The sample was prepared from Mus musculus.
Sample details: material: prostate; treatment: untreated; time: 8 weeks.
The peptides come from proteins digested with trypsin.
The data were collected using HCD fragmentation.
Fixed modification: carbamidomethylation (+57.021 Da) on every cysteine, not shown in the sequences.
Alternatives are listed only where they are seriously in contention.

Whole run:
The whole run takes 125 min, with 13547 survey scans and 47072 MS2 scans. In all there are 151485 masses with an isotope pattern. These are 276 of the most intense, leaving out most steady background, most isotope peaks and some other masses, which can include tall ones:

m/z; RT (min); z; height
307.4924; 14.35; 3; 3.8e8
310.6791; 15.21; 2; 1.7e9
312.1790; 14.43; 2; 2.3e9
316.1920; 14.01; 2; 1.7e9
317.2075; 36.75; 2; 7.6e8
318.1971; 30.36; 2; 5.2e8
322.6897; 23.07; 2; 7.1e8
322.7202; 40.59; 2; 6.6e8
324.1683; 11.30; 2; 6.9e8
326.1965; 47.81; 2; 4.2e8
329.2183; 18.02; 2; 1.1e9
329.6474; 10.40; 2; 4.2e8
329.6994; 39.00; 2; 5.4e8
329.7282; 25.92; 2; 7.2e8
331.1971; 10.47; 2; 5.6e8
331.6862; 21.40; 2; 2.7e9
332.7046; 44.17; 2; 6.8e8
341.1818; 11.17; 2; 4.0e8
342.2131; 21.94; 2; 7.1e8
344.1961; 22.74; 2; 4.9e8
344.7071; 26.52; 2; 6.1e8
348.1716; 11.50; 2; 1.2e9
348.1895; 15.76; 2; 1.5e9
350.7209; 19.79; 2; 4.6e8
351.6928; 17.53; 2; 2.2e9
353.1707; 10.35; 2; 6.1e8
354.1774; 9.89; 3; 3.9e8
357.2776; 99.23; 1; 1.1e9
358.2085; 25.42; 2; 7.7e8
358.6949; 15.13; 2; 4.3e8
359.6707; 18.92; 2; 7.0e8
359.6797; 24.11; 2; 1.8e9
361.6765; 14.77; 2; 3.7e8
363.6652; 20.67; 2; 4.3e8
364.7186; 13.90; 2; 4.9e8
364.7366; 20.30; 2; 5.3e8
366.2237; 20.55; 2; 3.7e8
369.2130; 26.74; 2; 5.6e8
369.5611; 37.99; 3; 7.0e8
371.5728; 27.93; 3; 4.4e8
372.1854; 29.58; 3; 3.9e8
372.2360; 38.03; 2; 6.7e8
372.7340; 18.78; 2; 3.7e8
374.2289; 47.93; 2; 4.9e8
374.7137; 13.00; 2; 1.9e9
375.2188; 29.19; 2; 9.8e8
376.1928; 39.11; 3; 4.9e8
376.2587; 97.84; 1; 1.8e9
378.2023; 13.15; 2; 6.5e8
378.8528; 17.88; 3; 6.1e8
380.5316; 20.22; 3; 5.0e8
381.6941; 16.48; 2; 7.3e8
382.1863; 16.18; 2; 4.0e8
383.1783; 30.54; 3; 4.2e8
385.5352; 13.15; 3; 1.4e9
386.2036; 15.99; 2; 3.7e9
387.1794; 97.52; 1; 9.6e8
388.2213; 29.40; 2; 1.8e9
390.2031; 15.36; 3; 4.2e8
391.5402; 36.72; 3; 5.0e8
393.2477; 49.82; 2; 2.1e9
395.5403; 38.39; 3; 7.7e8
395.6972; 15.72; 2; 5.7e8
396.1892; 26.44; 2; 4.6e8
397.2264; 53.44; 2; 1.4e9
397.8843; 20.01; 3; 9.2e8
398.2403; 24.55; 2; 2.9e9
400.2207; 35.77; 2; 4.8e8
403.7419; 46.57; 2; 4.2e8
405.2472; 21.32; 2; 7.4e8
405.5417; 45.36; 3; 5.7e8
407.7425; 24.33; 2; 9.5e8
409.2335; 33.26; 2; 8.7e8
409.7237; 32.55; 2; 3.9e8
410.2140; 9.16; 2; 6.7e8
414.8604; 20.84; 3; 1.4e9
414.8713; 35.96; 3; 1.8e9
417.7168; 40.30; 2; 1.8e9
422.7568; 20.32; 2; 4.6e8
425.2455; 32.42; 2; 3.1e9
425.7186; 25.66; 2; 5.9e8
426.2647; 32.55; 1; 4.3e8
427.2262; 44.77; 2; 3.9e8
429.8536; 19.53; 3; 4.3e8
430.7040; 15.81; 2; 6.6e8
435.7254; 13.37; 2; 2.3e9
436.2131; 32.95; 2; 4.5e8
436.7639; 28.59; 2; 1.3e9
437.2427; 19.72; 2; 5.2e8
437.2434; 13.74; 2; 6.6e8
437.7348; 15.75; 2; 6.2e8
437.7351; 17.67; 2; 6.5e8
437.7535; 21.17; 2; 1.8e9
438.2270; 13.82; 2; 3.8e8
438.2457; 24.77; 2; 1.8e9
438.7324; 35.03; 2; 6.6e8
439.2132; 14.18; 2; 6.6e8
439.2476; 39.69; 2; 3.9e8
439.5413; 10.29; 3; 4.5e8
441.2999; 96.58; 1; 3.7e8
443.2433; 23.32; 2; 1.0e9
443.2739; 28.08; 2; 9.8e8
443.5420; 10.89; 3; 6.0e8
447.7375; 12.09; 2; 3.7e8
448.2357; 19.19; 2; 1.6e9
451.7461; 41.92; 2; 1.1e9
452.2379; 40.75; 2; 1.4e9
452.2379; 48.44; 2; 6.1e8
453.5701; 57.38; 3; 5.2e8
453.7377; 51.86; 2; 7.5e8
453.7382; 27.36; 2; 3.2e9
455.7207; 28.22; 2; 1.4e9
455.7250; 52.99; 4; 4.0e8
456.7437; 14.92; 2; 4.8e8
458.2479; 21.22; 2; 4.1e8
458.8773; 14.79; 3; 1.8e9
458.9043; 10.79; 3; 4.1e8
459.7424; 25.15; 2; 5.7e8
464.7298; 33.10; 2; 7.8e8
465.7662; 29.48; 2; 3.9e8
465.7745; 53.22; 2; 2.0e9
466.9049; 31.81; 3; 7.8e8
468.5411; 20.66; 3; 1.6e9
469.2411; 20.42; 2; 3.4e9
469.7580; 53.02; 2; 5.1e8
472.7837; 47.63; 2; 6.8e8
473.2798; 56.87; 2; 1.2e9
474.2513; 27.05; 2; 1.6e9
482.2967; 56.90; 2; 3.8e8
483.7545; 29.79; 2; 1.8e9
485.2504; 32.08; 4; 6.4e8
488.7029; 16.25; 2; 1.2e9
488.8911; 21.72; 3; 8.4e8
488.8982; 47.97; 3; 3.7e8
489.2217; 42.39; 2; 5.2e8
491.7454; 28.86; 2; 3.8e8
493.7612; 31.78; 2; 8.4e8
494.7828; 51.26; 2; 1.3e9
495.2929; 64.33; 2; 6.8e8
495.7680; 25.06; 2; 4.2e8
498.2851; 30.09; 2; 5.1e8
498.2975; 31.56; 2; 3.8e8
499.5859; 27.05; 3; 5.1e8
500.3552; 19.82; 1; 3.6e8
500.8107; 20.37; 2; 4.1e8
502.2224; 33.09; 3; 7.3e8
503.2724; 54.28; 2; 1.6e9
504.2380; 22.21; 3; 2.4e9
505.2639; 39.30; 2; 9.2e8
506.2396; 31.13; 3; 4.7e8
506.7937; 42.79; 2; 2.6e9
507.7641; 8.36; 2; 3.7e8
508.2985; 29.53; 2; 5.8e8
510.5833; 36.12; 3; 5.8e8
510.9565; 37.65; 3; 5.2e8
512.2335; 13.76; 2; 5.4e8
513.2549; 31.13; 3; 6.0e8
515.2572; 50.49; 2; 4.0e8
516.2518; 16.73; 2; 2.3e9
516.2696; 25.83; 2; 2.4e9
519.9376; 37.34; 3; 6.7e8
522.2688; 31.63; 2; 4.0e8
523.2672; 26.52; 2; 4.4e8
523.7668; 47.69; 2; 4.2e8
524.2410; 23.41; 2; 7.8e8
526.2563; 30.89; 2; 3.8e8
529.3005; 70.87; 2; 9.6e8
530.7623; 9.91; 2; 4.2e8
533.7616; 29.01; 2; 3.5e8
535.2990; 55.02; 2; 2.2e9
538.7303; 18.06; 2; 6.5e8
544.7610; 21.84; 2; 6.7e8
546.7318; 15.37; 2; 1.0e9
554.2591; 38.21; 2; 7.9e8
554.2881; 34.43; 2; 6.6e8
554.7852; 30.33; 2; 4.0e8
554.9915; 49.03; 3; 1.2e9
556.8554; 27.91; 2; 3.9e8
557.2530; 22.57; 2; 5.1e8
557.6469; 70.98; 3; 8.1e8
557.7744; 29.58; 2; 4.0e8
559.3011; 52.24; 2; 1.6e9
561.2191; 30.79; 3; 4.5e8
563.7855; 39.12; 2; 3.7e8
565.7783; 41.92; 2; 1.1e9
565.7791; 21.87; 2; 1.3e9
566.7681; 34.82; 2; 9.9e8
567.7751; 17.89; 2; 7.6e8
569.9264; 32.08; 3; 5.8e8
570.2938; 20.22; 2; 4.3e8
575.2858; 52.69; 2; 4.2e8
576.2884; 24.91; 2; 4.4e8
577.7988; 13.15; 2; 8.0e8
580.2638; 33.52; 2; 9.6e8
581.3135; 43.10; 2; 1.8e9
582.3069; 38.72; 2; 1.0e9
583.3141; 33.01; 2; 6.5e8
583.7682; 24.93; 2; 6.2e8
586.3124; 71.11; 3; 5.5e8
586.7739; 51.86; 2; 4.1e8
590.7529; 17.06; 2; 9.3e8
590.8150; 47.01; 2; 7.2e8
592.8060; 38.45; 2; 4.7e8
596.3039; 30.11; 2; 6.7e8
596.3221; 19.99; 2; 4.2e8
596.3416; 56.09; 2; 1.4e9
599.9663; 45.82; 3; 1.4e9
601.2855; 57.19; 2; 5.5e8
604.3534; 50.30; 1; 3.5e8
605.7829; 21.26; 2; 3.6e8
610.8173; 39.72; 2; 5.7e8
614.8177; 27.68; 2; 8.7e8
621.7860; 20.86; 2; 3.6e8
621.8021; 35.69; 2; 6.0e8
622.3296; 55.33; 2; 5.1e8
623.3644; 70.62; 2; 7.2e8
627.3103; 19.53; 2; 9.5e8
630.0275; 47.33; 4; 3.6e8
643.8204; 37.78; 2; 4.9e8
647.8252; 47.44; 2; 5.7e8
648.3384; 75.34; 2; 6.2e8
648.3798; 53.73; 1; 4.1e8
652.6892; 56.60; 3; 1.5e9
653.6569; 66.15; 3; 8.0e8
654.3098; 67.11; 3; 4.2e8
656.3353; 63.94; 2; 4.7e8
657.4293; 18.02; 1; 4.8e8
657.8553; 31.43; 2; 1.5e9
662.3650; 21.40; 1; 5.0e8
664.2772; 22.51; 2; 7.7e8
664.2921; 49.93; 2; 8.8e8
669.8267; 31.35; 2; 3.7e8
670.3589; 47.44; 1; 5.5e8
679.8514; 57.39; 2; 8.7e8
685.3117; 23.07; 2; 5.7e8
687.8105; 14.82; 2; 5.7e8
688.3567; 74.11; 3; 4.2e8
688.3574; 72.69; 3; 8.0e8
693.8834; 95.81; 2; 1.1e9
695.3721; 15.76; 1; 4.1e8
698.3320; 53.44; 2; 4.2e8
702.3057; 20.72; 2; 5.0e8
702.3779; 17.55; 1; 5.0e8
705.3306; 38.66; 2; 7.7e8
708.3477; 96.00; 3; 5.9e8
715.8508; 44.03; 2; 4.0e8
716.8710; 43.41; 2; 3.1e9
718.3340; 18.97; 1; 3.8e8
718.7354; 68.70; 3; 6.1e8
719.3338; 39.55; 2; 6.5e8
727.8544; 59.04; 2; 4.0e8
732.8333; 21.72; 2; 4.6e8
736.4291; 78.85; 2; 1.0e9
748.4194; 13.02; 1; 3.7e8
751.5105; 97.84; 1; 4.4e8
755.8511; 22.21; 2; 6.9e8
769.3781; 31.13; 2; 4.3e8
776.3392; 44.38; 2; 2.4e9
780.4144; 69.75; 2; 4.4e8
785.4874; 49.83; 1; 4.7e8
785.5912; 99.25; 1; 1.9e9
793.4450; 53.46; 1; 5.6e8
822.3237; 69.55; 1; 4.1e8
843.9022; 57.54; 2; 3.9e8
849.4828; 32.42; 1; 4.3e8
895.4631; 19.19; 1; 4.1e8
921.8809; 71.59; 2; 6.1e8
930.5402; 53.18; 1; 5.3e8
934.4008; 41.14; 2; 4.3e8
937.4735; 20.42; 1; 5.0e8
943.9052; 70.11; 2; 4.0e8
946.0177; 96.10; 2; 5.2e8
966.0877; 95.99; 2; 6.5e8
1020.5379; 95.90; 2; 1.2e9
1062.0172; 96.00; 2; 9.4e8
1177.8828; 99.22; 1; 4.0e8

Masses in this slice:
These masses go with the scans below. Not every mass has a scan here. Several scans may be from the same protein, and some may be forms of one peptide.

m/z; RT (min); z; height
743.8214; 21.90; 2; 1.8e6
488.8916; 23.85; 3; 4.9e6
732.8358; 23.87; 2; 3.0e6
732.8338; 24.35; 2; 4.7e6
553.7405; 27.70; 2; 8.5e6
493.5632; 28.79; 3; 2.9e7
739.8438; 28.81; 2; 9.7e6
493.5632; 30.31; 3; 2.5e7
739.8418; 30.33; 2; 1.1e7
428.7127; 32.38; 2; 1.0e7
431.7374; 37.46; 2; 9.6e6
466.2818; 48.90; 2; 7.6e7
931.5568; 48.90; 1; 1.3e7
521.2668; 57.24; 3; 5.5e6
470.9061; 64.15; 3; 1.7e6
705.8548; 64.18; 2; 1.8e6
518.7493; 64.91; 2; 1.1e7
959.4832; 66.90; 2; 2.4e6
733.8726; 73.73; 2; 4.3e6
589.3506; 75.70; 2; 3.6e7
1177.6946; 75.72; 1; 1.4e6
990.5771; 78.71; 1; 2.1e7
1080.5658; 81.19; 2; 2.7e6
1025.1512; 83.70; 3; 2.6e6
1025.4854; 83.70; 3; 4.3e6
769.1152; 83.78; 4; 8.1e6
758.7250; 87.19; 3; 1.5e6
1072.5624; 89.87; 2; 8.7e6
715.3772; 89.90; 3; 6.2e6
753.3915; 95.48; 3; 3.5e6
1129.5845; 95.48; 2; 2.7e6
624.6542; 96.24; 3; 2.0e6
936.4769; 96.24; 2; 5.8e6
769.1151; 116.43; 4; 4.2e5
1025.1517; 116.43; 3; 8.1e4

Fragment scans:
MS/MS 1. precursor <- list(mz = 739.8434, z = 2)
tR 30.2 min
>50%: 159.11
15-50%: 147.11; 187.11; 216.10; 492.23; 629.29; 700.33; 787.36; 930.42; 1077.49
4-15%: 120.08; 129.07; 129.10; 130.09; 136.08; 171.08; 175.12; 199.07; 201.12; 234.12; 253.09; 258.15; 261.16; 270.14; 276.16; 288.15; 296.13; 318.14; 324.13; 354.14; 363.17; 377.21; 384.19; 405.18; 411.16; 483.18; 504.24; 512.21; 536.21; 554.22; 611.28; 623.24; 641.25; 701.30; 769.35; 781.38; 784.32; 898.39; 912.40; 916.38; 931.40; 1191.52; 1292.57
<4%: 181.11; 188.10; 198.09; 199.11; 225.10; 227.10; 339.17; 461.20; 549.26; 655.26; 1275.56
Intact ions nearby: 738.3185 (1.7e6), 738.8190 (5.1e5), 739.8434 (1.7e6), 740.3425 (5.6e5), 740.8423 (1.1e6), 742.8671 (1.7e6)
Matched peaks: y1 +K (147.11), y2 +E (276.16), y3 +T (377.21), y4 +D (492.23), y5 +H (629.29), y6 +A (700.33), y7 +S (787.36), y8 +E[+14.0157] (930.42), y9 +F (1077.49), y10 +N (1191.52), y11 +T (1292.57), b2 +SV (187.11), b3 +T (288.15), b5 +NF (549.26), y1-18 (129.10), y1-17 (130.09), y2-18 (258.15), y5-18 (611.28), y7-18 (769.35), y8-18 (912.40), y11-17 (1275.56), b3-18 (270.14), b4-18 (384.19), a2 (159.11), TN-28 internal (188.10), TN-18 internal (198.09), VT internal (201.12), TN internal (216.10), HD-28 internal (225.10), HD internal (253.09), SAH internal (296.13), AHD internal (324.13), HDT internal (354.14), TNF internal (363.17), NFE[+14.0157] internal (405.18), SAHD internal (411.16), HDTE internal (483.18), imm. F (120.08)
ID: SVTNFE[+14.0157]SAHDTEK
Estimated confidence: 90%
Source protein: Protein-glutamine gamma-glutamyltransferase 4 (Tgm4, Q8BZH1)

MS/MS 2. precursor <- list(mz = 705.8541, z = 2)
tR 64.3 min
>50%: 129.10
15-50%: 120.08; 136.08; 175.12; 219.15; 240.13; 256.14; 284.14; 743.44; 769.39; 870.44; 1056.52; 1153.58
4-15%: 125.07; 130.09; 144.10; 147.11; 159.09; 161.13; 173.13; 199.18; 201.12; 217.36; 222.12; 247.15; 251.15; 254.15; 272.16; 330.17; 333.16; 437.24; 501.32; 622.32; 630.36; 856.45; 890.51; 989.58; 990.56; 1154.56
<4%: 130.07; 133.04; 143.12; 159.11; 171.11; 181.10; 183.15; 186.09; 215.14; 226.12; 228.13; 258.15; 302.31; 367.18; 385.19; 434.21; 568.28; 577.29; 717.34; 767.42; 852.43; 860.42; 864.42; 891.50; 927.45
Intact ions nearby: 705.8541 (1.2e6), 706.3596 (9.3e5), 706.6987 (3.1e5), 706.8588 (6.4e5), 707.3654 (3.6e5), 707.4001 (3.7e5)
Matched peaks: y1 +K (147.11), y3 +FE[+14.0157] (437.24), y5 +GQ (622.32), y6 +F (769.39), y7 +T (870.44), y8 +W (1056.52), y9 +P (1153.58), y9(2+) (577.29), b2 +EK (258.15), y1-18 (129.10), y1-17 (130.09), y2-18 (272.16), y7-18 (852.43), y9-18(2+) (568.28), b2-18 (240.13), FGQ internal (333.16), PWT-18 internal (367.18), PWT internal (385.19), TFGQ internal (434.21), PWTFGQ internal (717.34), imm. F (120.08), imm. W (159.09)
ID: EKPWTFGQFE[+14.0157]K
Estimated confidence: 90%
Source protein: Protein-glutamine gamma-glutamyltransferase 4 (Tgm4, Q8BZH1)

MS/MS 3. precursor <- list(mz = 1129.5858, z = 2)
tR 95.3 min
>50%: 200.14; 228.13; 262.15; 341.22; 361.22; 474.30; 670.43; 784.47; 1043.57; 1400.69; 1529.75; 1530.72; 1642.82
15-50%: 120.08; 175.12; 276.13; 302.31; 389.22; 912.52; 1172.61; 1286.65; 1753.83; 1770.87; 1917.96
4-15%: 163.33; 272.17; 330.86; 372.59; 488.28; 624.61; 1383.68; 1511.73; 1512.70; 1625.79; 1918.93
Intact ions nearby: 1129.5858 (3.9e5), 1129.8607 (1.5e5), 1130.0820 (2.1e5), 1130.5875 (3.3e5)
Matched peaks: y1 +R (175.12), y2 +S (262.15), y3 +V (361.22), y4 +L (474.30), y6 +PV (670.43), y7 +N (784.47), y8 +Q (912.52), y9 +M (1043.57), y10 +E (1172.61), y11 +N (1286.65), y12 +N (1400.69), y13 +E (1529.75), y14 +L (1642.82), y15 +Q (1770.87), y16 +F (1917.96), b2 +NL (228.13), b3 +L (341.22), b4 +F (488.28), y12-17 (1383.68), y13-18 (1511.73), y13-17 (1512.70), y14-17 (1625.79), a2 (200.14), FQ internal (276.13), LFQ internal (389.22), imm. F (120.08)
ID: NLLFQLENNEMQNPVLVSR
Estimated confidence: 99%
Source protein: Protein-glutamine gamma-glutamyltransferase 4 (Tgm4, Q8BZH1)

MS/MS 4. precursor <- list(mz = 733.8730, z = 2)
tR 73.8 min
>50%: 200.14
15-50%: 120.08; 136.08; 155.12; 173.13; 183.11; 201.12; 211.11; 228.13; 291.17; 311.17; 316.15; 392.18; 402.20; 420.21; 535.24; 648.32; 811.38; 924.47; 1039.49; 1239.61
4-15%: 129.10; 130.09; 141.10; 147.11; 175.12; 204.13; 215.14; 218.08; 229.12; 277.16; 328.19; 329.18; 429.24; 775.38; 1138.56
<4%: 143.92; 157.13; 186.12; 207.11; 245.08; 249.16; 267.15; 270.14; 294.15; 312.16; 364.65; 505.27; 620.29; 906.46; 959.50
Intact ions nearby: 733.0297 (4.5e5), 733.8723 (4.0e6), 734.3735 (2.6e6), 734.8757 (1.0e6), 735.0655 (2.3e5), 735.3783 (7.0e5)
Matched peaks: y1 +K (147.11), y2 +G (204.13), y3 +S (291.17), y4 +E (420.21), y5 +D (535.24), y6 +L (648.32), y7 +Y (811.38), y8 +I (924.47), y9 +D (1039.49), y10 +V (1138.56), y11 +T (1239.61), b2 +NL (228.13), b3 +T (329.18), y1-18 (129.10), y1-17 (130.09), y2-18 (186.12), y4-18 (402.20), y6-17(2+) (316.15), y8-18 (906.46), b2-17 (211.11), b3-18 (311.17), b3-17 (312.16), a2 (200.14), TV-28 internal (173.13), TV-18 internal (183.11), TV internal (201.12), LT internal (215.14), DI internal (229.12), DE internal (245.08), IY-28 internal (249.16), IY internal (277.16), VDI internal (328.19), DIY internal (392.18), LTVD internal (429.24), DIYL internal (505.27), imm. Y (136.08)
ID: NLTVDIYLDESGK
Estimated confidence: 99%
Source protein: Protein-glutamine gamma-glutamyltransferase 4 (Tgm4, Q8BZH1)

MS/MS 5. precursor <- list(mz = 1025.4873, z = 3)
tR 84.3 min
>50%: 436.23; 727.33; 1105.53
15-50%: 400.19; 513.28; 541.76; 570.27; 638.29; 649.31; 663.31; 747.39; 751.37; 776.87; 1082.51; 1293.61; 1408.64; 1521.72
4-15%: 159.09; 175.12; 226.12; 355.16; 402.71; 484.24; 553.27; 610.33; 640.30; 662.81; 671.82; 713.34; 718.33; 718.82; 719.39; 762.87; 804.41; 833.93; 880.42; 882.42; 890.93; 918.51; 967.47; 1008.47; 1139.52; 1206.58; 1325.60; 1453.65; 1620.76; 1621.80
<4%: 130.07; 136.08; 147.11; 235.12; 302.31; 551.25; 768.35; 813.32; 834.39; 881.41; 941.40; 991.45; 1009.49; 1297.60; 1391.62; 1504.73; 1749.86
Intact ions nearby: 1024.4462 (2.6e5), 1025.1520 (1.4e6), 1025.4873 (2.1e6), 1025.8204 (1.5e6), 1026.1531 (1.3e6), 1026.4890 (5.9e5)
Matched peaks: y1 +R (175.12), y4 +GGF (436.23), y6 +SD (638.29), y7 +I (751.37), y8 +E (880.42), y9 +Q (1008.47), y10 +P (1105.53), y10(2+) (553.27), y11 +T (1206.58), y12 +S (1293.61), y13 +D (1408.64), y14 +L (1521.72), b3 +RQD (400.19), b4 +L (513.28), b5 +P (610.33), b6 +H (747.39), b7 +G (804.41), b7(2+) (402.71), b8 +Y (967.47), b8(2+) (484.24), b9 +D (1082.51), b9(2+) (541.76), b10 +G (1139.52), b10(2+) (570.27), b11 +W (1325.60), b11(2+) (663.31), b12 +Q (1453.65), b12(2+) (727.33), b13(2+) +V (776.87), b15(2+) +LD (890.93), y9-17 (991.45), y13-17 (1391.62), b12-18(2+) (718.33), b12-17(2+) (718.82), b13-17(2+) (768.35), b15-17(2+) (882.42), a11 (1297.60), PQ internal (226.12), PH internal (235.12), PQE internal (355.16), imm. Y (136.08), imm. W (159.09)
ID: RQDLPHGYDGWQVLDSTPQEISDGGFR as its M+1 isotope
Estimated confidence: 99%
Source protein: Protein-glutamine gamma-glutamyltransferase 4 (Tgm4, Q8BZH1)

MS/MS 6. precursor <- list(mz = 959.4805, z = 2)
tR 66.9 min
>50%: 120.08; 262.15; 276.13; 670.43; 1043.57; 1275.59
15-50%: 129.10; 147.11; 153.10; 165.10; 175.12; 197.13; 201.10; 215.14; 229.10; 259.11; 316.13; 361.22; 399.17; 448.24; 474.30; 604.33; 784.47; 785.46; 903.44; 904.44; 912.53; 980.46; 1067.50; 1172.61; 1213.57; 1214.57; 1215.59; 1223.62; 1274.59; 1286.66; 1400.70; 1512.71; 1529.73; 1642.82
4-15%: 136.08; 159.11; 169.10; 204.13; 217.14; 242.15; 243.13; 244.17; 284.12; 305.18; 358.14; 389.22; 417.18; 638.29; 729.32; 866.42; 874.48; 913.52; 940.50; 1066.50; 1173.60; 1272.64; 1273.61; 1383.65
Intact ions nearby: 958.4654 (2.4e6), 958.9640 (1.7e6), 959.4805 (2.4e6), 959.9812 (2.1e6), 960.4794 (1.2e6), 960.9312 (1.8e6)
Against scan 3, this peptide measures about 340.21 Da lighter. The peaks in common include that scan's y7, y8, y9, y10, y11, y12, y13 and y14.
Matched peaks: y1 +R (175.12), y2 +S (262.15), y3 +V (361.22), y4 +L (474.30), y6 +PV (670.43), y7 +N (784.47), y8 +Q (912.53), y9 +M (1043.57), y10 +E (1172.61), y11 +N (1286.66), y12 +N (1400.70), y13 +E (1529.73), y14 +L (1642.82), b2 +FQ (276.13), b3 +L (389.22), y13-17 (1512.71), b2-17 (259.11), b6-17 (729.32), PV internal (197.13), LE-28 internal (215.14), QL internal (242.15), LE internal (243.13), ENN internal (358.14), imm. F (120.08)
ID: FQLENNEMQNPVLVSR
Estimated confidence: 99%
Source protein: Protein-glutamine gamma-glutamyltransferase 4 (Tgm4, Q8BZH1)

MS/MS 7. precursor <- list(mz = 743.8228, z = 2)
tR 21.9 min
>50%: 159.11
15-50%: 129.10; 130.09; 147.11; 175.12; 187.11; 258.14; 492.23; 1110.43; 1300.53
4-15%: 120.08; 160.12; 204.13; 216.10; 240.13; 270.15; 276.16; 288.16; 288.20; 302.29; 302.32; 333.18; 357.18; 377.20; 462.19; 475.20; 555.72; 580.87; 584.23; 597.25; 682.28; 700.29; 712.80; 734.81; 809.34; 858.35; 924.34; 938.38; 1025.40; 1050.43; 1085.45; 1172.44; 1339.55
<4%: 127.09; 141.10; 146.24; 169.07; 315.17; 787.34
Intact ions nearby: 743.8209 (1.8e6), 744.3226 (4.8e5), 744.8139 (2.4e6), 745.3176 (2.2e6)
Relative to scan 1, this peptide measures about 7.96 Da heavier. Shared peaks include that scan's b2, b3, y1, y2, y3 and y4. Shifted by that mass: scan 1's y8 to 938.38, y9 to 1085.45, y11 to 1300.53.
Matched peaks: y1 +K (147.11), y2 +E (276.16), y3 +T (377.20), y4 +D (492.23), y8 (938.38), y9 +F (1085.45), y11 +TN (1300.53), b2 +SV (187.11), b3 +T (288.16), b6 +NFE[+21.9819] (700.29), b7 +S (787.34), b8 +A (858.35), b10 +HD (1110.43), b10(2+) (555.72), y1-18 (129.10), y1-17 (130.09), y2-18 (258.14), y4-17 (475.20), b3-18 (270.15), b6-18 (682.28), b11-18(2+) (597.25), a2 (159.11), prec-18(2+) (734.81), TN internal (216.10), VTN internal (315.17), imm. F (120.08)
ID: SVTNFESAHDTEK with a sodium ion in place of a proton (+21.982 Da) (unlocalised)
Estimated confidence: 90%
Source protein: Protein-glutamine gamma-glutamyltransferase 4 (Tgm4, Q8BZH1)

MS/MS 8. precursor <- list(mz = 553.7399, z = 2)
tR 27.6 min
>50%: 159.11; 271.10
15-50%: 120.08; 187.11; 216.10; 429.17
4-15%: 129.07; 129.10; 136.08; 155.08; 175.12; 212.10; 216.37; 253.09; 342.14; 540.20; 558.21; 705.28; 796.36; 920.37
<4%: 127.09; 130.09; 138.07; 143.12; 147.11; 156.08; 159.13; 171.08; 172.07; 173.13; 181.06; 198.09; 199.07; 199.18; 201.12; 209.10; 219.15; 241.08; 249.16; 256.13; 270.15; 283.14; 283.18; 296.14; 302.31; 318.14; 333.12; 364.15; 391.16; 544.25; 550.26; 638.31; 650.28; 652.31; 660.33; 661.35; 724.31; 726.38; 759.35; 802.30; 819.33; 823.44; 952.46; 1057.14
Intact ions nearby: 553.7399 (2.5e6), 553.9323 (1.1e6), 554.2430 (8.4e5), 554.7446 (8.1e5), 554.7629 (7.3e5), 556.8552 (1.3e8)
Relative to scan 1, this peptide measures about 372.21 Da lighter. Recurring here: scan 1's b2. Moved by the same mass: that scan's y8 to 558.21 (y5 here), y9 to 705.28 (y6 here), y10 to 819.33 (y7 here), y11 to 920.37 (y8 here).
Matched peaks: y2 +HD (271.10), y3 +A (342.14), y4 +S (429.17), y5 +E (558.21), y6 +F (705.28), y7 +N (819.33), y8 +T (920.37), b2 +SV (187.11), y2-18 (253.09), y5-18 (540.20), y7-17 (802.30), b3-18 (270.15), a2 (159.11), VT-28 internal (173.13), TN-18 internal (198.09), VT internal (201.12), AH internal (209.10), TN internal (216.10), SAH internal (296.14), FES internal (364.15), NFE internal (391.16), imm. F (120.08)
ID: SVTNFESAHD
Estimated confidence: 99%
Source protein: Protein-glutamine gamma-glutamyltransferase 4 (Tgm4, Q8BZH1)

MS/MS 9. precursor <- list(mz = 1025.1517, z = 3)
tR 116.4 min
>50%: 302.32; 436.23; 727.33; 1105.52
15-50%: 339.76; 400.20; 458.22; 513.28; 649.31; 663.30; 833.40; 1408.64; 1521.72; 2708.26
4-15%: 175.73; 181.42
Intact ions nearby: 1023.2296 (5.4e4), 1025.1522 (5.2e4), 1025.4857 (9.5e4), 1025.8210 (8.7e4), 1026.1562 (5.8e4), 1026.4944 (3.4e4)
Matched peaks: y4 (436.23), y10 (1105.52), y13 +DST (1408.64), y14 +L (1521.72), b3 +RQD (400.20), b4 +L (513.28), b11(2+) (663.30), b12(2+) +Q (727.33), b14(2+) +VL (833.40), QEIS internal (458.22)
ID: RQDLPHGYDGWQVLDSTPQEISDGGFR
Estimated confidence: 90%
Source protein: Protein-glutamine gamma-glutamyltransferase 4 (Tgm4, Q8BZH1)

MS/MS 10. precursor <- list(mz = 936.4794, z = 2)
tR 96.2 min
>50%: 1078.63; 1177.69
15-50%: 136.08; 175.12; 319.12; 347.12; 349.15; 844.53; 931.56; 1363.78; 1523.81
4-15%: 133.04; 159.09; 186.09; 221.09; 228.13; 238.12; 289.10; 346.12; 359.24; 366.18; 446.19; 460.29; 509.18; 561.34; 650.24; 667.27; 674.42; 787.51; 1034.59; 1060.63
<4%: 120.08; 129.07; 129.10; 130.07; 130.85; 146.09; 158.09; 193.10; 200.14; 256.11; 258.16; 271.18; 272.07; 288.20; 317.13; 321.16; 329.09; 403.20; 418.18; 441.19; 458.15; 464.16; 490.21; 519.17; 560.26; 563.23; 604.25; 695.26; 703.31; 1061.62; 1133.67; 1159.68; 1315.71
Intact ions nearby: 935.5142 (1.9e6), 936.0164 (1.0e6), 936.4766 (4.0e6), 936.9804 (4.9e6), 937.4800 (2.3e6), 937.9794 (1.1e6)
Matched peaks: y1 +R (175.12), y2 +L (288.20), y3 +A (359.24), y4 +T (460.29), y5 +T (561.34), y6 +L (674.42), y7 +I (787.51), y8 +G (844.53), y9 +S (931.56), y10 +F (1078.63), y11 +V (1177.69), y12 +W (1363.78), y13 +C (1523.81), b2 +YG (221.09), b3 +Q (349.15), b4 +C (509.18), b5 +W (695.26), y1-17 (158.09), y2-17 (271.18), y11-18 (1159.68), a2 (193.10), a3 (321.16), a5 (667.27), GQ internal (186.09), QC internal (289.10), CW-28 internal (319.12), GQC internal (346.12), CW internal (347.12), CWV internal (446.19), imm. F (120.08), imm. C(cam) (133.04), imm. Y (136.08), imm. W (159.09)
ID: YGQCWVFSGILTTALR
Estimated confidence: 99%
Source protein: Protein-glutamine gamma-glutamyltransferase 4 (Tgm4, Q8BZH1)

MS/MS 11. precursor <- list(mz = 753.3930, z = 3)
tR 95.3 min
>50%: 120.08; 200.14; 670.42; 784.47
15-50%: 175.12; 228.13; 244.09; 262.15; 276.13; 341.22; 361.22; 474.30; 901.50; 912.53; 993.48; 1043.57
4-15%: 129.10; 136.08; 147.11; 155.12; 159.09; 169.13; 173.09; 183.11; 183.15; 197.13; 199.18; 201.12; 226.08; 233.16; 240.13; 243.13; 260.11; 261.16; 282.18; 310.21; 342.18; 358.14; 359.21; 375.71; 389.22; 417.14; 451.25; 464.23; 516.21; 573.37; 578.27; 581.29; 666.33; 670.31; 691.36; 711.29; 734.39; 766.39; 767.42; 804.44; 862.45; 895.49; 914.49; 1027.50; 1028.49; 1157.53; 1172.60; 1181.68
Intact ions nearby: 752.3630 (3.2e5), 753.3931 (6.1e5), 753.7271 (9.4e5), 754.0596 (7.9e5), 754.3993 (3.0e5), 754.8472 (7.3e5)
The same neutral mass as scan 3, at another charge and at about the same time. Recurring here: scan 3's y2, y3, y4, y6, y7, y8, y9 and y10.
Matched peaks: y1 +R (175.12), y2 +S (262.15), y3 +V (361.22), y4 +L (474.30), y5 +V (573.37), y6 +P (670.42), y7 +N (784.47), y8 +Q (912.53), y9 +M (1043.57), y10 +E (1172.60), b2 +NL (228.13), b3 +L (341.22), a2 (200.14), PV-28 internal (169.13), PV internal (197.13), EN-18 internal (226.08), LF-28 internal (233.16), LE internal (243.13), EN internal (244.09), MQ internal (260.11), LF internal (261.16), FQ internal (276.13), PVL internal (310.21), ENN internal (358.14), LFQ internal (389.22), imm. F (120.08)
ID: NLLFQLENNEMQNPVLVSR
Estimated confidence: 99%
Source protein: Protein-glutamine gamma-glutamyltransferase 4 (Tgm4, Q8BZH1)

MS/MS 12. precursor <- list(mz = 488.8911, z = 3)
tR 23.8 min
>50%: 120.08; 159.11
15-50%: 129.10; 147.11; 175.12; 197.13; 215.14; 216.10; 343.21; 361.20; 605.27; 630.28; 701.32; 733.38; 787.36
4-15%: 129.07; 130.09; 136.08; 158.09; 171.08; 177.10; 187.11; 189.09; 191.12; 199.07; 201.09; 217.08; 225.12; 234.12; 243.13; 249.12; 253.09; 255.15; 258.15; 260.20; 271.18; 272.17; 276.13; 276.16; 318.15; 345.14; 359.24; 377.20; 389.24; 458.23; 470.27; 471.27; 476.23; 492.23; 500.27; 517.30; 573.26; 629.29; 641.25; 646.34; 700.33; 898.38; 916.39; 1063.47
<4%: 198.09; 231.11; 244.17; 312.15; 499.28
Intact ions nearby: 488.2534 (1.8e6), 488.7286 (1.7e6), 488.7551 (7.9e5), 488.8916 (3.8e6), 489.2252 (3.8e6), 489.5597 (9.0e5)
Relative to scan 1, the neutral mass is about 14.02 Da lighter. The peaks in common include that scan's b2, y1, y2, y3, y4, y5, y6 and y7. Moved by the same mass: that scan's y8 to 916.39, y9 to 1063.47.
Matched peaks: y1 +K (147.11), y2 +E (276.16), y3 +T (377.20), y4 +D (492.23), y5 +H (629.29), y6 +A (700.33), y7 +S (787.36), y8 +E (916.39), y9 +F (1063.47), b2 +SV (187.11), y1-18 (129.10), y1-17 (130.09), y2-18 (258.15), y8-18 (898.38), a2 (159.11), imm. F (120.08)
ID: SVTNFESAHDTEK
Estimated confidence: 99%
Source protein: Protein-glutamine gamma-glutamyltransferase 4 (Tgm4, Q8BZH1)

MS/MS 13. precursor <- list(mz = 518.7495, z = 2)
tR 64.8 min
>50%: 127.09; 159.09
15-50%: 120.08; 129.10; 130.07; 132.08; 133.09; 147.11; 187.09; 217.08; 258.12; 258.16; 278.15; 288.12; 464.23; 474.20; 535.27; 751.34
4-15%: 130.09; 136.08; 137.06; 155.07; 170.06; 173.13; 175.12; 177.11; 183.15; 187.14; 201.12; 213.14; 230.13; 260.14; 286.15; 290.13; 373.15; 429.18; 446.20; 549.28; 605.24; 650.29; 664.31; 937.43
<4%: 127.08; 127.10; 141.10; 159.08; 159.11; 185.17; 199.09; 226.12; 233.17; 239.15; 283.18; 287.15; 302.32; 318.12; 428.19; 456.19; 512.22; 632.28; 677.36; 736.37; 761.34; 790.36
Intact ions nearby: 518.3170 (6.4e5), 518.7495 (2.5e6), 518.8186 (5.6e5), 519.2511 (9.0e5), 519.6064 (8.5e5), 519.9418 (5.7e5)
Matched peaks: y1 +K (147.11), y2 +M (278.15), y3 +W (464.23), y4 +A (535.27), y5 +D (650.29), y6 +T (751.34), y7 +W (937.43), b2 +VW (286.15), y1-18 (129.10), y1-17 (130.09), y2-18 (260.14), y5-18 (632.28), a2 (258.16), TDA internal (288.12), DAW internal (373.15), WTDA internal (474.20), imm. W (159.09)
ID: VWTDAWMK
Estimated confidence: 99%
Source protein: Protein-glutamine gamma-glutamyltransferase 4 (Tgm4, Q8BZH1)

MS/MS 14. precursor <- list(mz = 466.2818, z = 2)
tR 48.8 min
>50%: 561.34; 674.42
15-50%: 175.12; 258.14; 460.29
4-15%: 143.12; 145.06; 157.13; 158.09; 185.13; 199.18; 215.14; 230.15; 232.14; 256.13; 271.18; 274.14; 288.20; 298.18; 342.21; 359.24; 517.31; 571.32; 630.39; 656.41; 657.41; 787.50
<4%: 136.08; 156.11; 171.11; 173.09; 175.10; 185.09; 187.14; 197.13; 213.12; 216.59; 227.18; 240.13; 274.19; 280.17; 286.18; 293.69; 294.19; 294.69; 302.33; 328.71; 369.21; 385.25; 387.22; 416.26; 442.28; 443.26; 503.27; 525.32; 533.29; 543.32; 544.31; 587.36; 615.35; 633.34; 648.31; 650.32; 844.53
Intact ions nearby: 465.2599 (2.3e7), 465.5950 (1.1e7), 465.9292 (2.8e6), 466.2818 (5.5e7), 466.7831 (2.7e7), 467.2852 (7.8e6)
Compared with scan 10, this peptide measures about 940.40 Da lighter. The peaks in common include scan 10's y1, y2, y3, y4, y5, y6, y7 and y8.
Matched peaks: y1 +R (175.12), y2 +L (288.20), y3 +A (359.24), y4 +T (460.29), y5 +T (561.34), y6 +L (674.42), y7 +I (787.50), y8 +G (844.53), b2 +SG (145.06), b3 +I (258.14), y1-17 (158.09), y2-17 (271.18), y3-17 (342.21), y4-18 (442.28), y4-17 (443.26), y5-18 (543.32), y5-17 (544.31), y6-18 (656.41), y6-18(2+) (328.71), y7-18(2+) (385.25), b3-18 (240.13), a3 (230.15), GI-28 internal (143.12), AL-28 internal (157.13), GI internal (171.11), TA internal (173.09), AL internal (185.13), LT-28 internal (187.14), LT-18 internal (197.13), IL-28 internal (199.18), LT internal (215.14), IL internal (227.18), TTA-18 internal (256.13), TTA internal (274.14), TAL internal (286.18), LTTA internal (387.22)
ID: SGILTTALR
Estimated confidence: 99%
Source protein: Protein-glutamine gamma-glutamyltransferase 4 (Tgm4, Q8BZH1)

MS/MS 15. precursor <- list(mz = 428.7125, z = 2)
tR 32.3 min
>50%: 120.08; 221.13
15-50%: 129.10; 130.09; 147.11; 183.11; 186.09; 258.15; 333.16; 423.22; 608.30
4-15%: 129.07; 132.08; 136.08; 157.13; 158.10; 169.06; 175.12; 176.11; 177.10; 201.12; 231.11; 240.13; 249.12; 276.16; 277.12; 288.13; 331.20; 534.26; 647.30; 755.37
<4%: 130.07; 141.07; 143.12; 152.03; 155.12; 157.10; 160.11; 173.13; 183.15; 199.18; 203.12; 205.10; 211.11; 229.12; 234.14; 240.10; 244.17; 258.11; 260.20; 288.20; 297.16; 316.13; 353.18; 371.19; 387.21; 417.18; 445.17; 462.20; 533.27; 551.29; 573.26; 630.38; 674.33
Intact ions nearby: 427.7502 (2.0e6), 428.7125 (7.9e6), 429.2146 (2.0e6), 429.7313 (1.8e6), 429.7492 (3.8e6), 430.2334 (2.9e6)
Matched peaks: y1 +K (147.11), y2 +E (276.16), y3 +F (423.22), y4 +Q (551.29), y5 +G (608.30), y6 +F (755.37), b2 +TF (249.12), y1-18 (129.10), y1-17 (130.09), y2-18 (258.15), y4-18 (533.27), y4-17 (534.26), b2-18 (231.11), b3-18 (288.13), b4-17 (417.18), a2 (221.13), FG-28 internal (177.10), GQ internal (186.09), FG internal (205.10), FE internal (277.12), FGQ internal (333.16), GQFE internal (462.20), imm. F (120.08)
ID: TFGQFEK
Estimated confidence: 99%
Source protein: Protein-glutamine gamma-glutamyltransferase 4 (Tgm4, Q8BZH1)

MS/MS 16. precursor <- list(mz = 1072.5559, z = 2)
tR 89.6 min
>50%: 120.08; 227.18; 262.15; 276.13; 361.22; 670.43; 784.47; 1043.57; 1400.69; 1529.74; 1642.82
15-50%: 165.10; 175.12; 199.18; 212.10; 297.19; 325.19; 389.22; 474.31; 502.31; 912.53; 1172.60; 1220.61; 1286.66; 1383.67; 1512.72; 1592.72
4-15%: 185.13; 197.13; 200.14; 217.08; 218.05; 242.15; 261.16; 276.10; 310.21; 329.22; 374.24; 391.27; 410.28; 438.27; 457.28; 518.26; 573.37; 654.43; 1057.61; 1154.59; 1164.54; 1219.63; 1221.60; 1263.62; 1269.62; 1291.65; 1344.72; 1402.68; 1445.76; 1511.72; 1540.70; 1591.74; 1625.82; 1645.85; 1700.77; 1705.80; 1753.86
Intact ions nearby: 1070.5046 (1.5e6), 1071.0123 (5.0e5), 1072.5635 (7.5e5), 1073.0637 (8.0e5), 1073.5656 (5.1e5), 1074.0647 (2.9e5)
Compared with scan 3, the neutral mass is about 114.06 Da lighter. The peaks in common include scan 3's y7, y8, y9, y10, y11, y12, y13 and y14.
Matched peaks: y1 +R (175.12), y2 +S (262.15), y3 +V (361.22), y4 +L (474.31), y5 +V (573.37), y6 +P (670.43), y7 +N (784.47), y8 +Q (912.53), y9 +M (1043.57), y10 +E (1172.60), y11 +N (1286.66), y12 +N (1400.69), y13 +E (1529.74), y14 +L (1642.82), b2 +LL (227.18), b3 +F (374.24), b4 +Q (502.31), y4-17 (457.28), y10-18 (1154.59), y11-17 (1269.62), y12-17 (1383.67), y13-18 (1511.72), y13-17 (1512.72), y15-17 (1753.86), a2 (199.18), PV internal (197.13), NP internal (212.10), QL internal (242.15), LF internal (261.16), FQ internal (276.13), PVL internal (310.21), LFQ internal (389.22), FQLE internal (518.26), imm. F (120.08)
ID: LLFQLENNEMQNPVLVSR
Estimated confidence: 99%
Source protein: Protein-glutamine gamma-glutamyltransferase 4 (Tgm4, Q8BZH1)

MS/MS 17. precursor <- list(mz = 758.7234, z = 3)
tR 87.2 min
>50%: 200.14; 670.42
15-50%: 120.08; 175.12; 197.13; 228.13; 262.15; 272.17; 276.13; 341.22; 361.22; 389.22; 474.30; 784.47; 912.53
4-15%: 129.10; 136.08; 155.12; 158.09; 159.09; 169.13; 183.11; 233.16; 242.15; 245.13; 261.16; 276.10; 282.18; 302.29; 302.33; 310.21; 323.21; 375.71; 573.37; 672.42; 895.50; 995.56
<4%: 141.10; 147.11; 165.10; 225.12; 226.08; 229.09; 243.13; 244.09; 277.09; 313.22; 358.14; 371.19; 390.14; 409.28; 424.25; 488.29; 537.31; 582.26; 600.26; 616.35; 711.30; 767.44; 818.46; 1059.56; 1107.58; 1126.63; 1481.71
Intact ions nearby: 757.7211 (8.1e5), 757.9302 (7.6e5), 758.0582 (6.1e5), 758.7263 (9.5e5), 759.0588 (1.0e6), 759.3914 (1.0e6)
Against scan 11, this peptide measures about 15.99 Da heavier. Shared peaks include that scan's y1, y2, y3, y4, y5, y6, y7 and y8. Moved by the same mass: scan 11's y9 to 1059.56.
Matched peaks: y1 +R (175.12), y2 +S (262.15), y3 +V (361.22), y4 +L (474.30), y5 +V (573.37), y6 +P (670.42), y7 +N (784.47), y8 +Q (912.53), y9 +M[+15.9949] (1059.56), b2 +NL (228.13), b3 +L (341.22), b4 +F (488.29), b5 +Q (616.35), y1-17 (158.09), y2-17 (245.13), y7-17 (767.44), y8-17 (895.50), y9-64 (995.56), b3-18 (323.21), a2 (200.14), a3 (313.22), PV-28 internal (169.13), PV internal (197.13), LE-18 internal (225.12), EN-18 internal (226.08), NN internal (229.09), LF-28 internal (233.16), QL internal (242.15), LE internal (243.13), EN internal (244.09), LF internal (261.16), M[+15.9949]Q internal (276.10), FQ internal (276.13), EM[+15.9949] internal (277.09), PVL internal (310.21), ENN internal (358.14), QLE internal (371.19), LFQ internal (389.22), M[+15.9949]QN internal (390.14), PVLV internal (409.28), NPVL internal (424.25), imm. F (120.08)
ID: NLLFQLENNEM[+15.9949]QNPVLVSR
Estimated confidence: 99%
Source protein: Protein-glutamine gamma-glutamyltransferase 4 (Tgm4, Q8BZH1)

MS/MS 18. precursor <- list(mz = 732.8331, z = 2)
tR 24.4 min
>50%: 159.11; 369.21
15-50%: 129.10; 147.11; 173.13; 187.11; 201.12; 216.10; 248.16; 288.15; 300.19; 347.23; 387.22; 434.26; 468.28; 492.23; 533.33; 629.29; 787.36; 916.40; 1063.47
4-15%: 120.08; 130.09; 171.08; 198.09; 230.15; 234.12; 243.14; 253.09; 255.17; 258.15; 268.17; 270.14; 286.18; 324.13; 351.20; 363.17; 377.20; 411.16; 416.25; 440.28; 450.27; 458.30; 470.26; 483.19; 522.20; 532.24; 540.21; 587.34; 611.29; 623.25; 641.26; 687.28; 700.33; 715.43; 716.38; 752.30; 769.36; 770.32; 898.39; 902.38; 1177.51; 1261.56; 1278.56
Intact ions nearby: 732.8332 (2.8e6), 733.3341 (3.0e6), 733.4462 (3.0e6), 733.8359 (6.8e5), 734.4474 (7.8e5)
The same neutral mass as scan 12, in a different charge state. Shared peaks include that scan's y1, y3, y4, y5, y6, y7, y8 and y9.
Matched peaks: y1 +K (147.11), y3 +TE (377.20), y4 +D (492.23), y5 +H (629.29), y6 +A (700.33), y7 +S (787.36), y8 +E (916.40), y9 +F (1063.47), y9(2+) (532.24), y10 +N (1177.51), y11 +T (1278.56), b2 +SV (187.11), b3 +T (288.15), y1-18 (129.10), y1-17 (130.09), y2-18 (258.15), y5-18 (611.29), y8-18 (898.39), b3-18 (270.14), a2 (159.11), VT-28 internal (173.13), TN-18 internal (198.09), VT internal (201.12), TN internal (216.10), HD internal (253.09), AHD internal (324.13), TNF internal (363.17), SAHD internal (411.16), imm. F (120.08)
ID: SVTNFESAHDTEK
Estimated confidence: 99%
Source protein: Protein-glutamine gamma-glutamyltransferase 4 (Tgm4, Q8BZH1)

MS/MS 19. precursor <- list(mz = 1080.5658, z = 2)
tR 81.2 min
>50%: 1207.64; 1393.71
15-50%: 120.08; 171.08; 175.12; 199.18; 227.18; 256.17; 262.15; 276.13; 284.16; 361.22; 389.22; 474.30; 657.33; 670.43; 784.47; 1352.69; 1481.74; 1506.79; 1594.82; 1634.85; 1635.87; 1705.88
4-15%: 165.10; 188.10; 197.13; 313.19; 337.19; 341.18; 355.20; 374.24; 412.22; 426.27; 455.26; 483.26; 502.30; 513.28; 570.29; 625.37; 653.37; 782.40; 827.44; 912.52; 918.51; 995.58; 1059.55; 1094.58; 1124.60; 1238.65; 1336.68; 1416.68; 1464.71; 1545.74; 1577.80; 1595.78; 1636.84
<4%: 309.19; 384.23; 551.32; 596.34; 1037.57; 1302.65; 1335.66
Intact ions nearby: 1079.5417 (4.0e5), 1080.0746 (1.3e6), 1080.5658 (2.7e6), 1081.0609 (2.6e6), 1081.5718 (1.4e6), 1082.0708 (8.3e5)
Compared with scan 16, this peptide measures about 16.02 Da heavier. The peaks in common include scan 16's b4, y1, y2, y3, y4, y6, y7 and y8. Shifted by that mass: that scan's y13 to 1545.74.
Matched peaks: y1 +R (175.12), y2 +S (262.15), y3 +V (361.22), y4 +L (474.30), y6 +PV (670.43), y7 +N (784.47), y8 +Q (912.52), y9 +M[+15.9949] (1059.55), y11 +NE (1302.65), y12 +N (1416.68), y13 +E (1545.74), b2 +LL (227.18), b3 +F (374.24), b4 +Q (502.30), y10-64 (1124.60), y11-64 (1238.65), y12-64 (1352.69), y13-64 (1481.74), y14-64 (1594.82), a2 (199.18), LFQ internal (389.22), imm. F (120.08)
ID: LLFQLENNEM[+15.9949]QNPVLVSR
Estimated confidence: 90%
Source protein: Protein-glutamine gamma-glutamyltransferase 4 (Tgm4, Q8BZH1)

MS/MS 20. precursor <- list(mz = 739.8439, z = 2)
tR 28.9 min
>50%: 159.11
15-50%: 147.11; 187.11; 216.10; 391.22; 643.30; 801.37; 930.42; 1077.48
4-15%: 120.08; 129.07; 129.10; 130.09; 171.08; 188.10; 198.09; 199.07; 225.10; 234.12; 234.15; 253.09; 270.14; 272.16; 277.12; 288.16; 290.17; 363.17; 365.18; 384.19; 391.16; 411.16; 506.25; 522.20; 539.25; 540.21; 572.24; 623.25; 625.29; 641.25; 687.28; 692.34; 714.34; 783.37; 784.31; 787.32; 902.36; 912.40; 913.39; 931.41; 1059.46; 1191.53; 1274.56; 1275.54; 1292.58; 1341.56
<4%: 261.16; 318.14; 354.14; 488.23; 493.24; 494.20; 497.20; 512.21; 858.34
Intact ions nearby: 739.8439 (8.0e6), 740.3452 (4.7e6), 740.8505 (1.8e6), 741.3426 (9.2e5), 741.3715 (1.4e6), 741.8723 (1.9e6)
The same precursor as scan 1. A modification may sit on another residue here, which would move the fragments between the two sites. The peaks in common include that scan's b2, b3, y1, y8, y9, y10 and y11.
Matched peaks: y1 +K (147.11), y2 +E[+14.0157] (290.17), y3 +T (391.22), y4 +D (506.25), y5 +H (643.30), y6 +A (714.34), y7 +S (801.37), y8 +E (930.42), y9 +F (1077.48), y9(2+) (539.25), y10 +N (1191.53), y11 +T (1292.58), b2 +SV (187.11), b3 +T (288.16), y1-18 (129.10), y1-17 (130.09), y2-18 (272.16), y4-18 (488.23), y5-18 (625.29), y7-18 (783.37), y8-18 (912.40), y8-17 (913.39), y11-18 (1274.56), y11-17 (1275.54), b3-18 (270.14), b4-18 (384.19), a2 (159.11), TN-28 internal (188.10), TN-18 internal (198.09), TN internal (216.10), HD-28 internal (225.10), HD internal (253.09), FE internal (277.12), HDT internal (354.14), TNF internal (363.17), NFE internal (391.16), SAHD internal (411.16), HDTE[+14.0157] internal (497.20), imm. F (120.08)
ID: SVTNFESAHDTE[+14.0157]K
Estimated confidence: 90%
Source protein: Protein-glutamine gamma-glutamyltransferase 4 (Tgm4, Q8BZH1)

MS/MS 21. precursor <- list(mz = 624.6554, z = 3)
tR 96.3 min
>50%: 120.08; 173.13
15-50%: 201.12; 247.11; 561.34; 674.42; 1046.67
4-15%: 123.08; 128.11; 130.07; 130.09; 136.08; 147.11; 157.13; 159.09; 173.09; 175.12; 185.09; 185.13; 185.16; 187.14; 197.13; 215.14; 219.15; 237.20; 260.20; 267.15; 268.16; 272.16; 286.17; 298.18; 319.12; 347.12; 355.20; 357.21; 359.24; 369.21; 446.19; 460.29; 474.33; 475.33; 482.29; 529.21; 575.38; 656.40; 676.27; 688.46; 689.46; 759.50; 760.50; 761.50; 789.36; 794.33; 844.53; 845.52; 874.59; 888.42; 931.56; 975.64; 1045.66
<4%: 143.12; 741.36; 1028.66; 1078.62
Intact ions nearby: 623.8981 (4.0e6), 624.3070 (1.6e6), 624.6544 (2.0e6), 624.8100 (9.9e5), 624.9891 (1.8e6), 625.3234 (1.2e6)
Same neutral mass as scan 10, at another charge and at about the same time. The peaks in common include scan 10's y1, y3, y4, y5, y6, y8, y9 and y10.
Matched peaks: y1 +R (175.12), y3 +AL (359.24), y4 +T (460.29), y5 +T (561.34), y6 +L (674.42), y8 +GI (844.53), y9 +S (931.56), y10 +F (1078.62), b6 (794.33), y6-18 (656.40), TAL internal (286.17), CWV internal (446.19), imm. F (120.08), imm. Y (136.08), imm. W (159.09)
ID: YGQCWVFSGILTTALR
Estimated confidence: 99%
Source protein: Protein-glutamine gamma-glutamyltransferase 4 (Tgm4, Q8BZH1)

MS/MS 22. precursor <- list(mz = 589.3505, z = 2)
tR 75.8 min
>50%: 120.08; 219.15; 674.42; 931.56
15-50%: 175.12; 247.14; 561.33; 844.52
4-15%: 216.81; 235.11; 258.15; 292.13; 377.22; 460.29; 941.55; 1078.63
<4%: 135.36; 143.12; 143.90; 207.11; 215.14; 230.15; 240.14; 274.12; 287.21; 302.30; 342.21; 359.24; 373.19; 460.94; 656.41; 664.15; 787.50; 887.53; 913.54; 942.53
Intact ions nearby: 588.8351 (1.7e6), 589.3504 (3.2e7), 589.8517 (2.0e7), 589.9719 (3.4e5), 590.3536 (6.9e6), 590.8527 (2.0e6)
Relative to scan 14, the neutral mass is about 246.14 Da heavier. Shared peaks include scan 14's y1, y3, y4, y5, y6, y7 and y8.
Matched peaks: y1 +R (175.12), y3 +AL (359.24), y4 +T (460.29), y5 +T (561.33), y6 +L (674.42), y7 +I (787.50), y8 +G (844.52), y9 +S (931.56), y10 +F (1078.63), b2 +VF (247.14), y3-17 (342.21), y6-18 (656.41), y9-18 (913.54), b4-18 (373.19), a2 (219.15), FS-28 internal (207.11), LT internal (215.14), FS internal (235.11), SGI-18 internal (240.14), SGI internal (258.15), FSG-18 internal (274.12), FSG internal (292.13), imm. F (120.08)
ID: VFSGILTTALR
Estimated confidence: 99%
Source protein: Protein-glutamine gamma-glutamyltransferase 4 (Tgm4, Q8BZH1)

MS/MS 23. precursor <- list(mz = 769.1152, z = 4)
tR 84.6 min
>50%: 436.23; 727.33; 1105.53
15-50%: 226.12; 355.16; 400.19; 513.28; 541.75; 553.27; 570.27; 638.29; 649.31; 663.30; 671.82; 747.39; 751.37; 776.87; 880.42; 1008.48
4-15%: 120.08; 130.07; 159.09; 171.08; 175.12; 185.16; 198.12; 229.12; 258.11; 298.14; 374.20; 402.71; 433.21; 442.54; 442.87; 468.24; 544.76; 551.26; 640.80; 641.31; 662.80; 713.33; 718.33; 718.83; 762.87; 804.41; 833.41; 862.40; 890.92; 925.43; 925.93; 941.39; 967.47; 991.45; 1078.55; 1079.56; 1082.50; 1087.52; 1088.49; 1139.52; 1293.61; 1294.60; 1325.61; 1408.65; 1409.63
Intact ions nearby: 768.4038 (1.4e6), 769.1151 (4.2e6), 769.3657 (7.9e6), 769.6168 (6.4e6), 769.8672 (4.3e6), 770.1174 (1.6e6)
The same neutral mass as scan 9, in a different charge state, but 32 min earlier. Recurring here: scan 9's b3, b4, b11(2+), b12(2+), b14(2+), y4, y10 and y13.
Matched peaks: y1 +R (175.12), y4 +GGF (436.23), y5 +D (551.26), y6 +S (638.29), y7 +I (751.37), y8 +E (880.42), y9 +Q (1008.48), y10 +P (1105.53), y10(2+) (553.27), y12 +ST (1293.61), y13 +D (1408.65), b3 +RQD (400.19), b4 +L (513.28), b6 +PH (747.39), b6(2+) (374.20), b7 +G (804.41), b7(2+) (402.71), b8 +Y (967.47), b9 +D (1082.50), b9(2+) (541.75), b10 +G (1139.52), b10(2+) (570.27), b11(2+) +W (663.30), b11(3+) (442.54), b12(2+) +Q (727.33), b13(2+) +V (776.87), b14(2+) +L (833.41), b15(2+) +D (890.92), y8-18 (862.40), y9-17 (991.45), y10-18 (1087.52), y10-17 (1088.49), y10-17(2+) (544.76), b12-18(2+) (718.33), b12-17(2+) (718.83), b16-18(2+) (925.43), b16-17(2+) (925.93), PQ-28 internal (198.12), PQ internal (226.12), DL internal (229.12), QE internal (258.11), PQE internal (355.16), PQEI internal (468.24), imm. F (120.08), imm. W (159.09), b11(3+) iso1 (442.87)
ID: RQDLPHGYDGWQVLDSTPQEISDGGFR
Estimated confidence: 99%
Source protein: Protein-glutamine gamma-glutamyltransferase 4 (Tgm4, Q8BZH1)

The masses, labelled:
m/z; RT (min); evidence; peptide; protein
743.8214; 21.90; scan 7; SVTNFESAHDTEK with a sodium ion in place of a proton (+21.982 Da) (unlocalised); Tgm4
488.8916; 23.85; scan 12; SVTNFESAHDTEK; Tgm4
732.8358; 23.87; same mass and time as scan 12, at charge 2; SVTNFESAHDTEK; Tgm4
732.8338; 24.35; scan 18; SVTNFESAHDTEK; Tgm4
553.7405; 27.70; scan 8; SVTNFESAHD; Tgm4
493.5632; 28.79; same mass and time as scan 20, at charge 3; SVTNFESAHDTE[+14.0157]K; Tgm4
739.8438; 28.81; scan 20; SVTNFESAHDTE[+14.0157]K; Tgm4
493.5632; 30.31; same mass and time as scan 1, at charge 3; SVTNFE[+14.0157]SAHDTEK; Tgm4
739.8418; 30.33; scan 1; SVTNFE[+14.0157]SAHDTEK; Tgm4
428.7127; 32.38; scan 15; TFGQFEK; Tgm4
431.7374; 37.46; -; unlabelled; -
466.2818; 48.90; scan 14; SGILTTALR; Tgm4
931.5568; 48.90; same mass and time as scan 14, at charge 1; SGILTTALR; Tgm4
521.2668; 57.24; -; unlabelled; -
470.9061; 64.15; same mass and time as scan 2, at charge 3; EKPWTFGQFE[+14.0157]K; Tgm4
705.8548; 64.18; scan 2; EKPWTFGQFE[+14.0157]K; Tgm4
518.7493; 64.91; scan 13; VWTDAWMK; Tgm4
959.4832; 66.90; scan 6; FQLENNEMQNPVLVSR; Tgm4
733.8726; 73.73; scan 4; NLTVDIYLDESGK; Tgm4
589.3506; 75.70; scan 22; VFSGILTTALR; Tgm4
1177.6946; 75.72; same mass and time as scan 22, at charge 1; VFSGILTTALR; Tgm4
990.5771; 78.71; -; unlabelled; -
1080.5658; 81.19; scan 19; LLFQLENNEM[+15.9949]QNPVLVSR; Tgm4
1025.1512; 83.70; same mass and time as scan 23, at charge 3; RQDLPHGYDGWQVLDSTPQEISDGGFR; Tgm4
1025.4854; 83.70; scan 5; RQDLPHGYDGWQVLDSTPQEISDGGFR as its M+1 isotope; Tgm4
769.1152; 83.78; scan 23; RQDLPHGYDGWQVLDSTPQEISDGGFR; Tgm4
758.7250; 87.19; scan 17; NLLFQLENNEM[+15.9949]QNPVLVSR; Tgm4
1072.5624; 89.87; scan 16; LLFQLENNEMQNPVLVSR; Tgm4
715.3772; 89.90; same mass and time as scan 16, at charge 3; LLFQLENNEMQNPVLVSR; Tgm4
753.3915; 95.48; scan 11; NLLFQLENNEMQNPVLVSR; Tgm4
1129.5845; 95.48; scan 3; NLLFQLENNEMQNPVLVSR; Tgm4
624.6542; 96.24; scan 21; YGQCWVFSGILTTALR; Tgm4
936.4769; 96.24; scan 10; YGQCWVFSGILTTALR; Tgm4
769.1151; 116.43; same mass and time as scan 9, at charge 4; RQDLPHGYDGWQVLDSTPQEISDGGFR; Tgm4
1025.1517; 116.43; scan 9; RQDLPHGYDGWQVLDSTPQEISDGGFR; Tgm4

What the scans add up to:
- Scans 1, 2, 3, 4, 5, 6, 7, 8, 9, 10, 11, 12, 13, 14, 15, 16, 17, 18, 19, 20, 21, 22 and 23: 13 peptides of Protein-glutamine gamma-glutamyltransferase 4 (Tgm4, Q8BZH1). These scans cover residues 166-176, 184-202, 252-267, 275-300 and 315-349 of its 670 residues.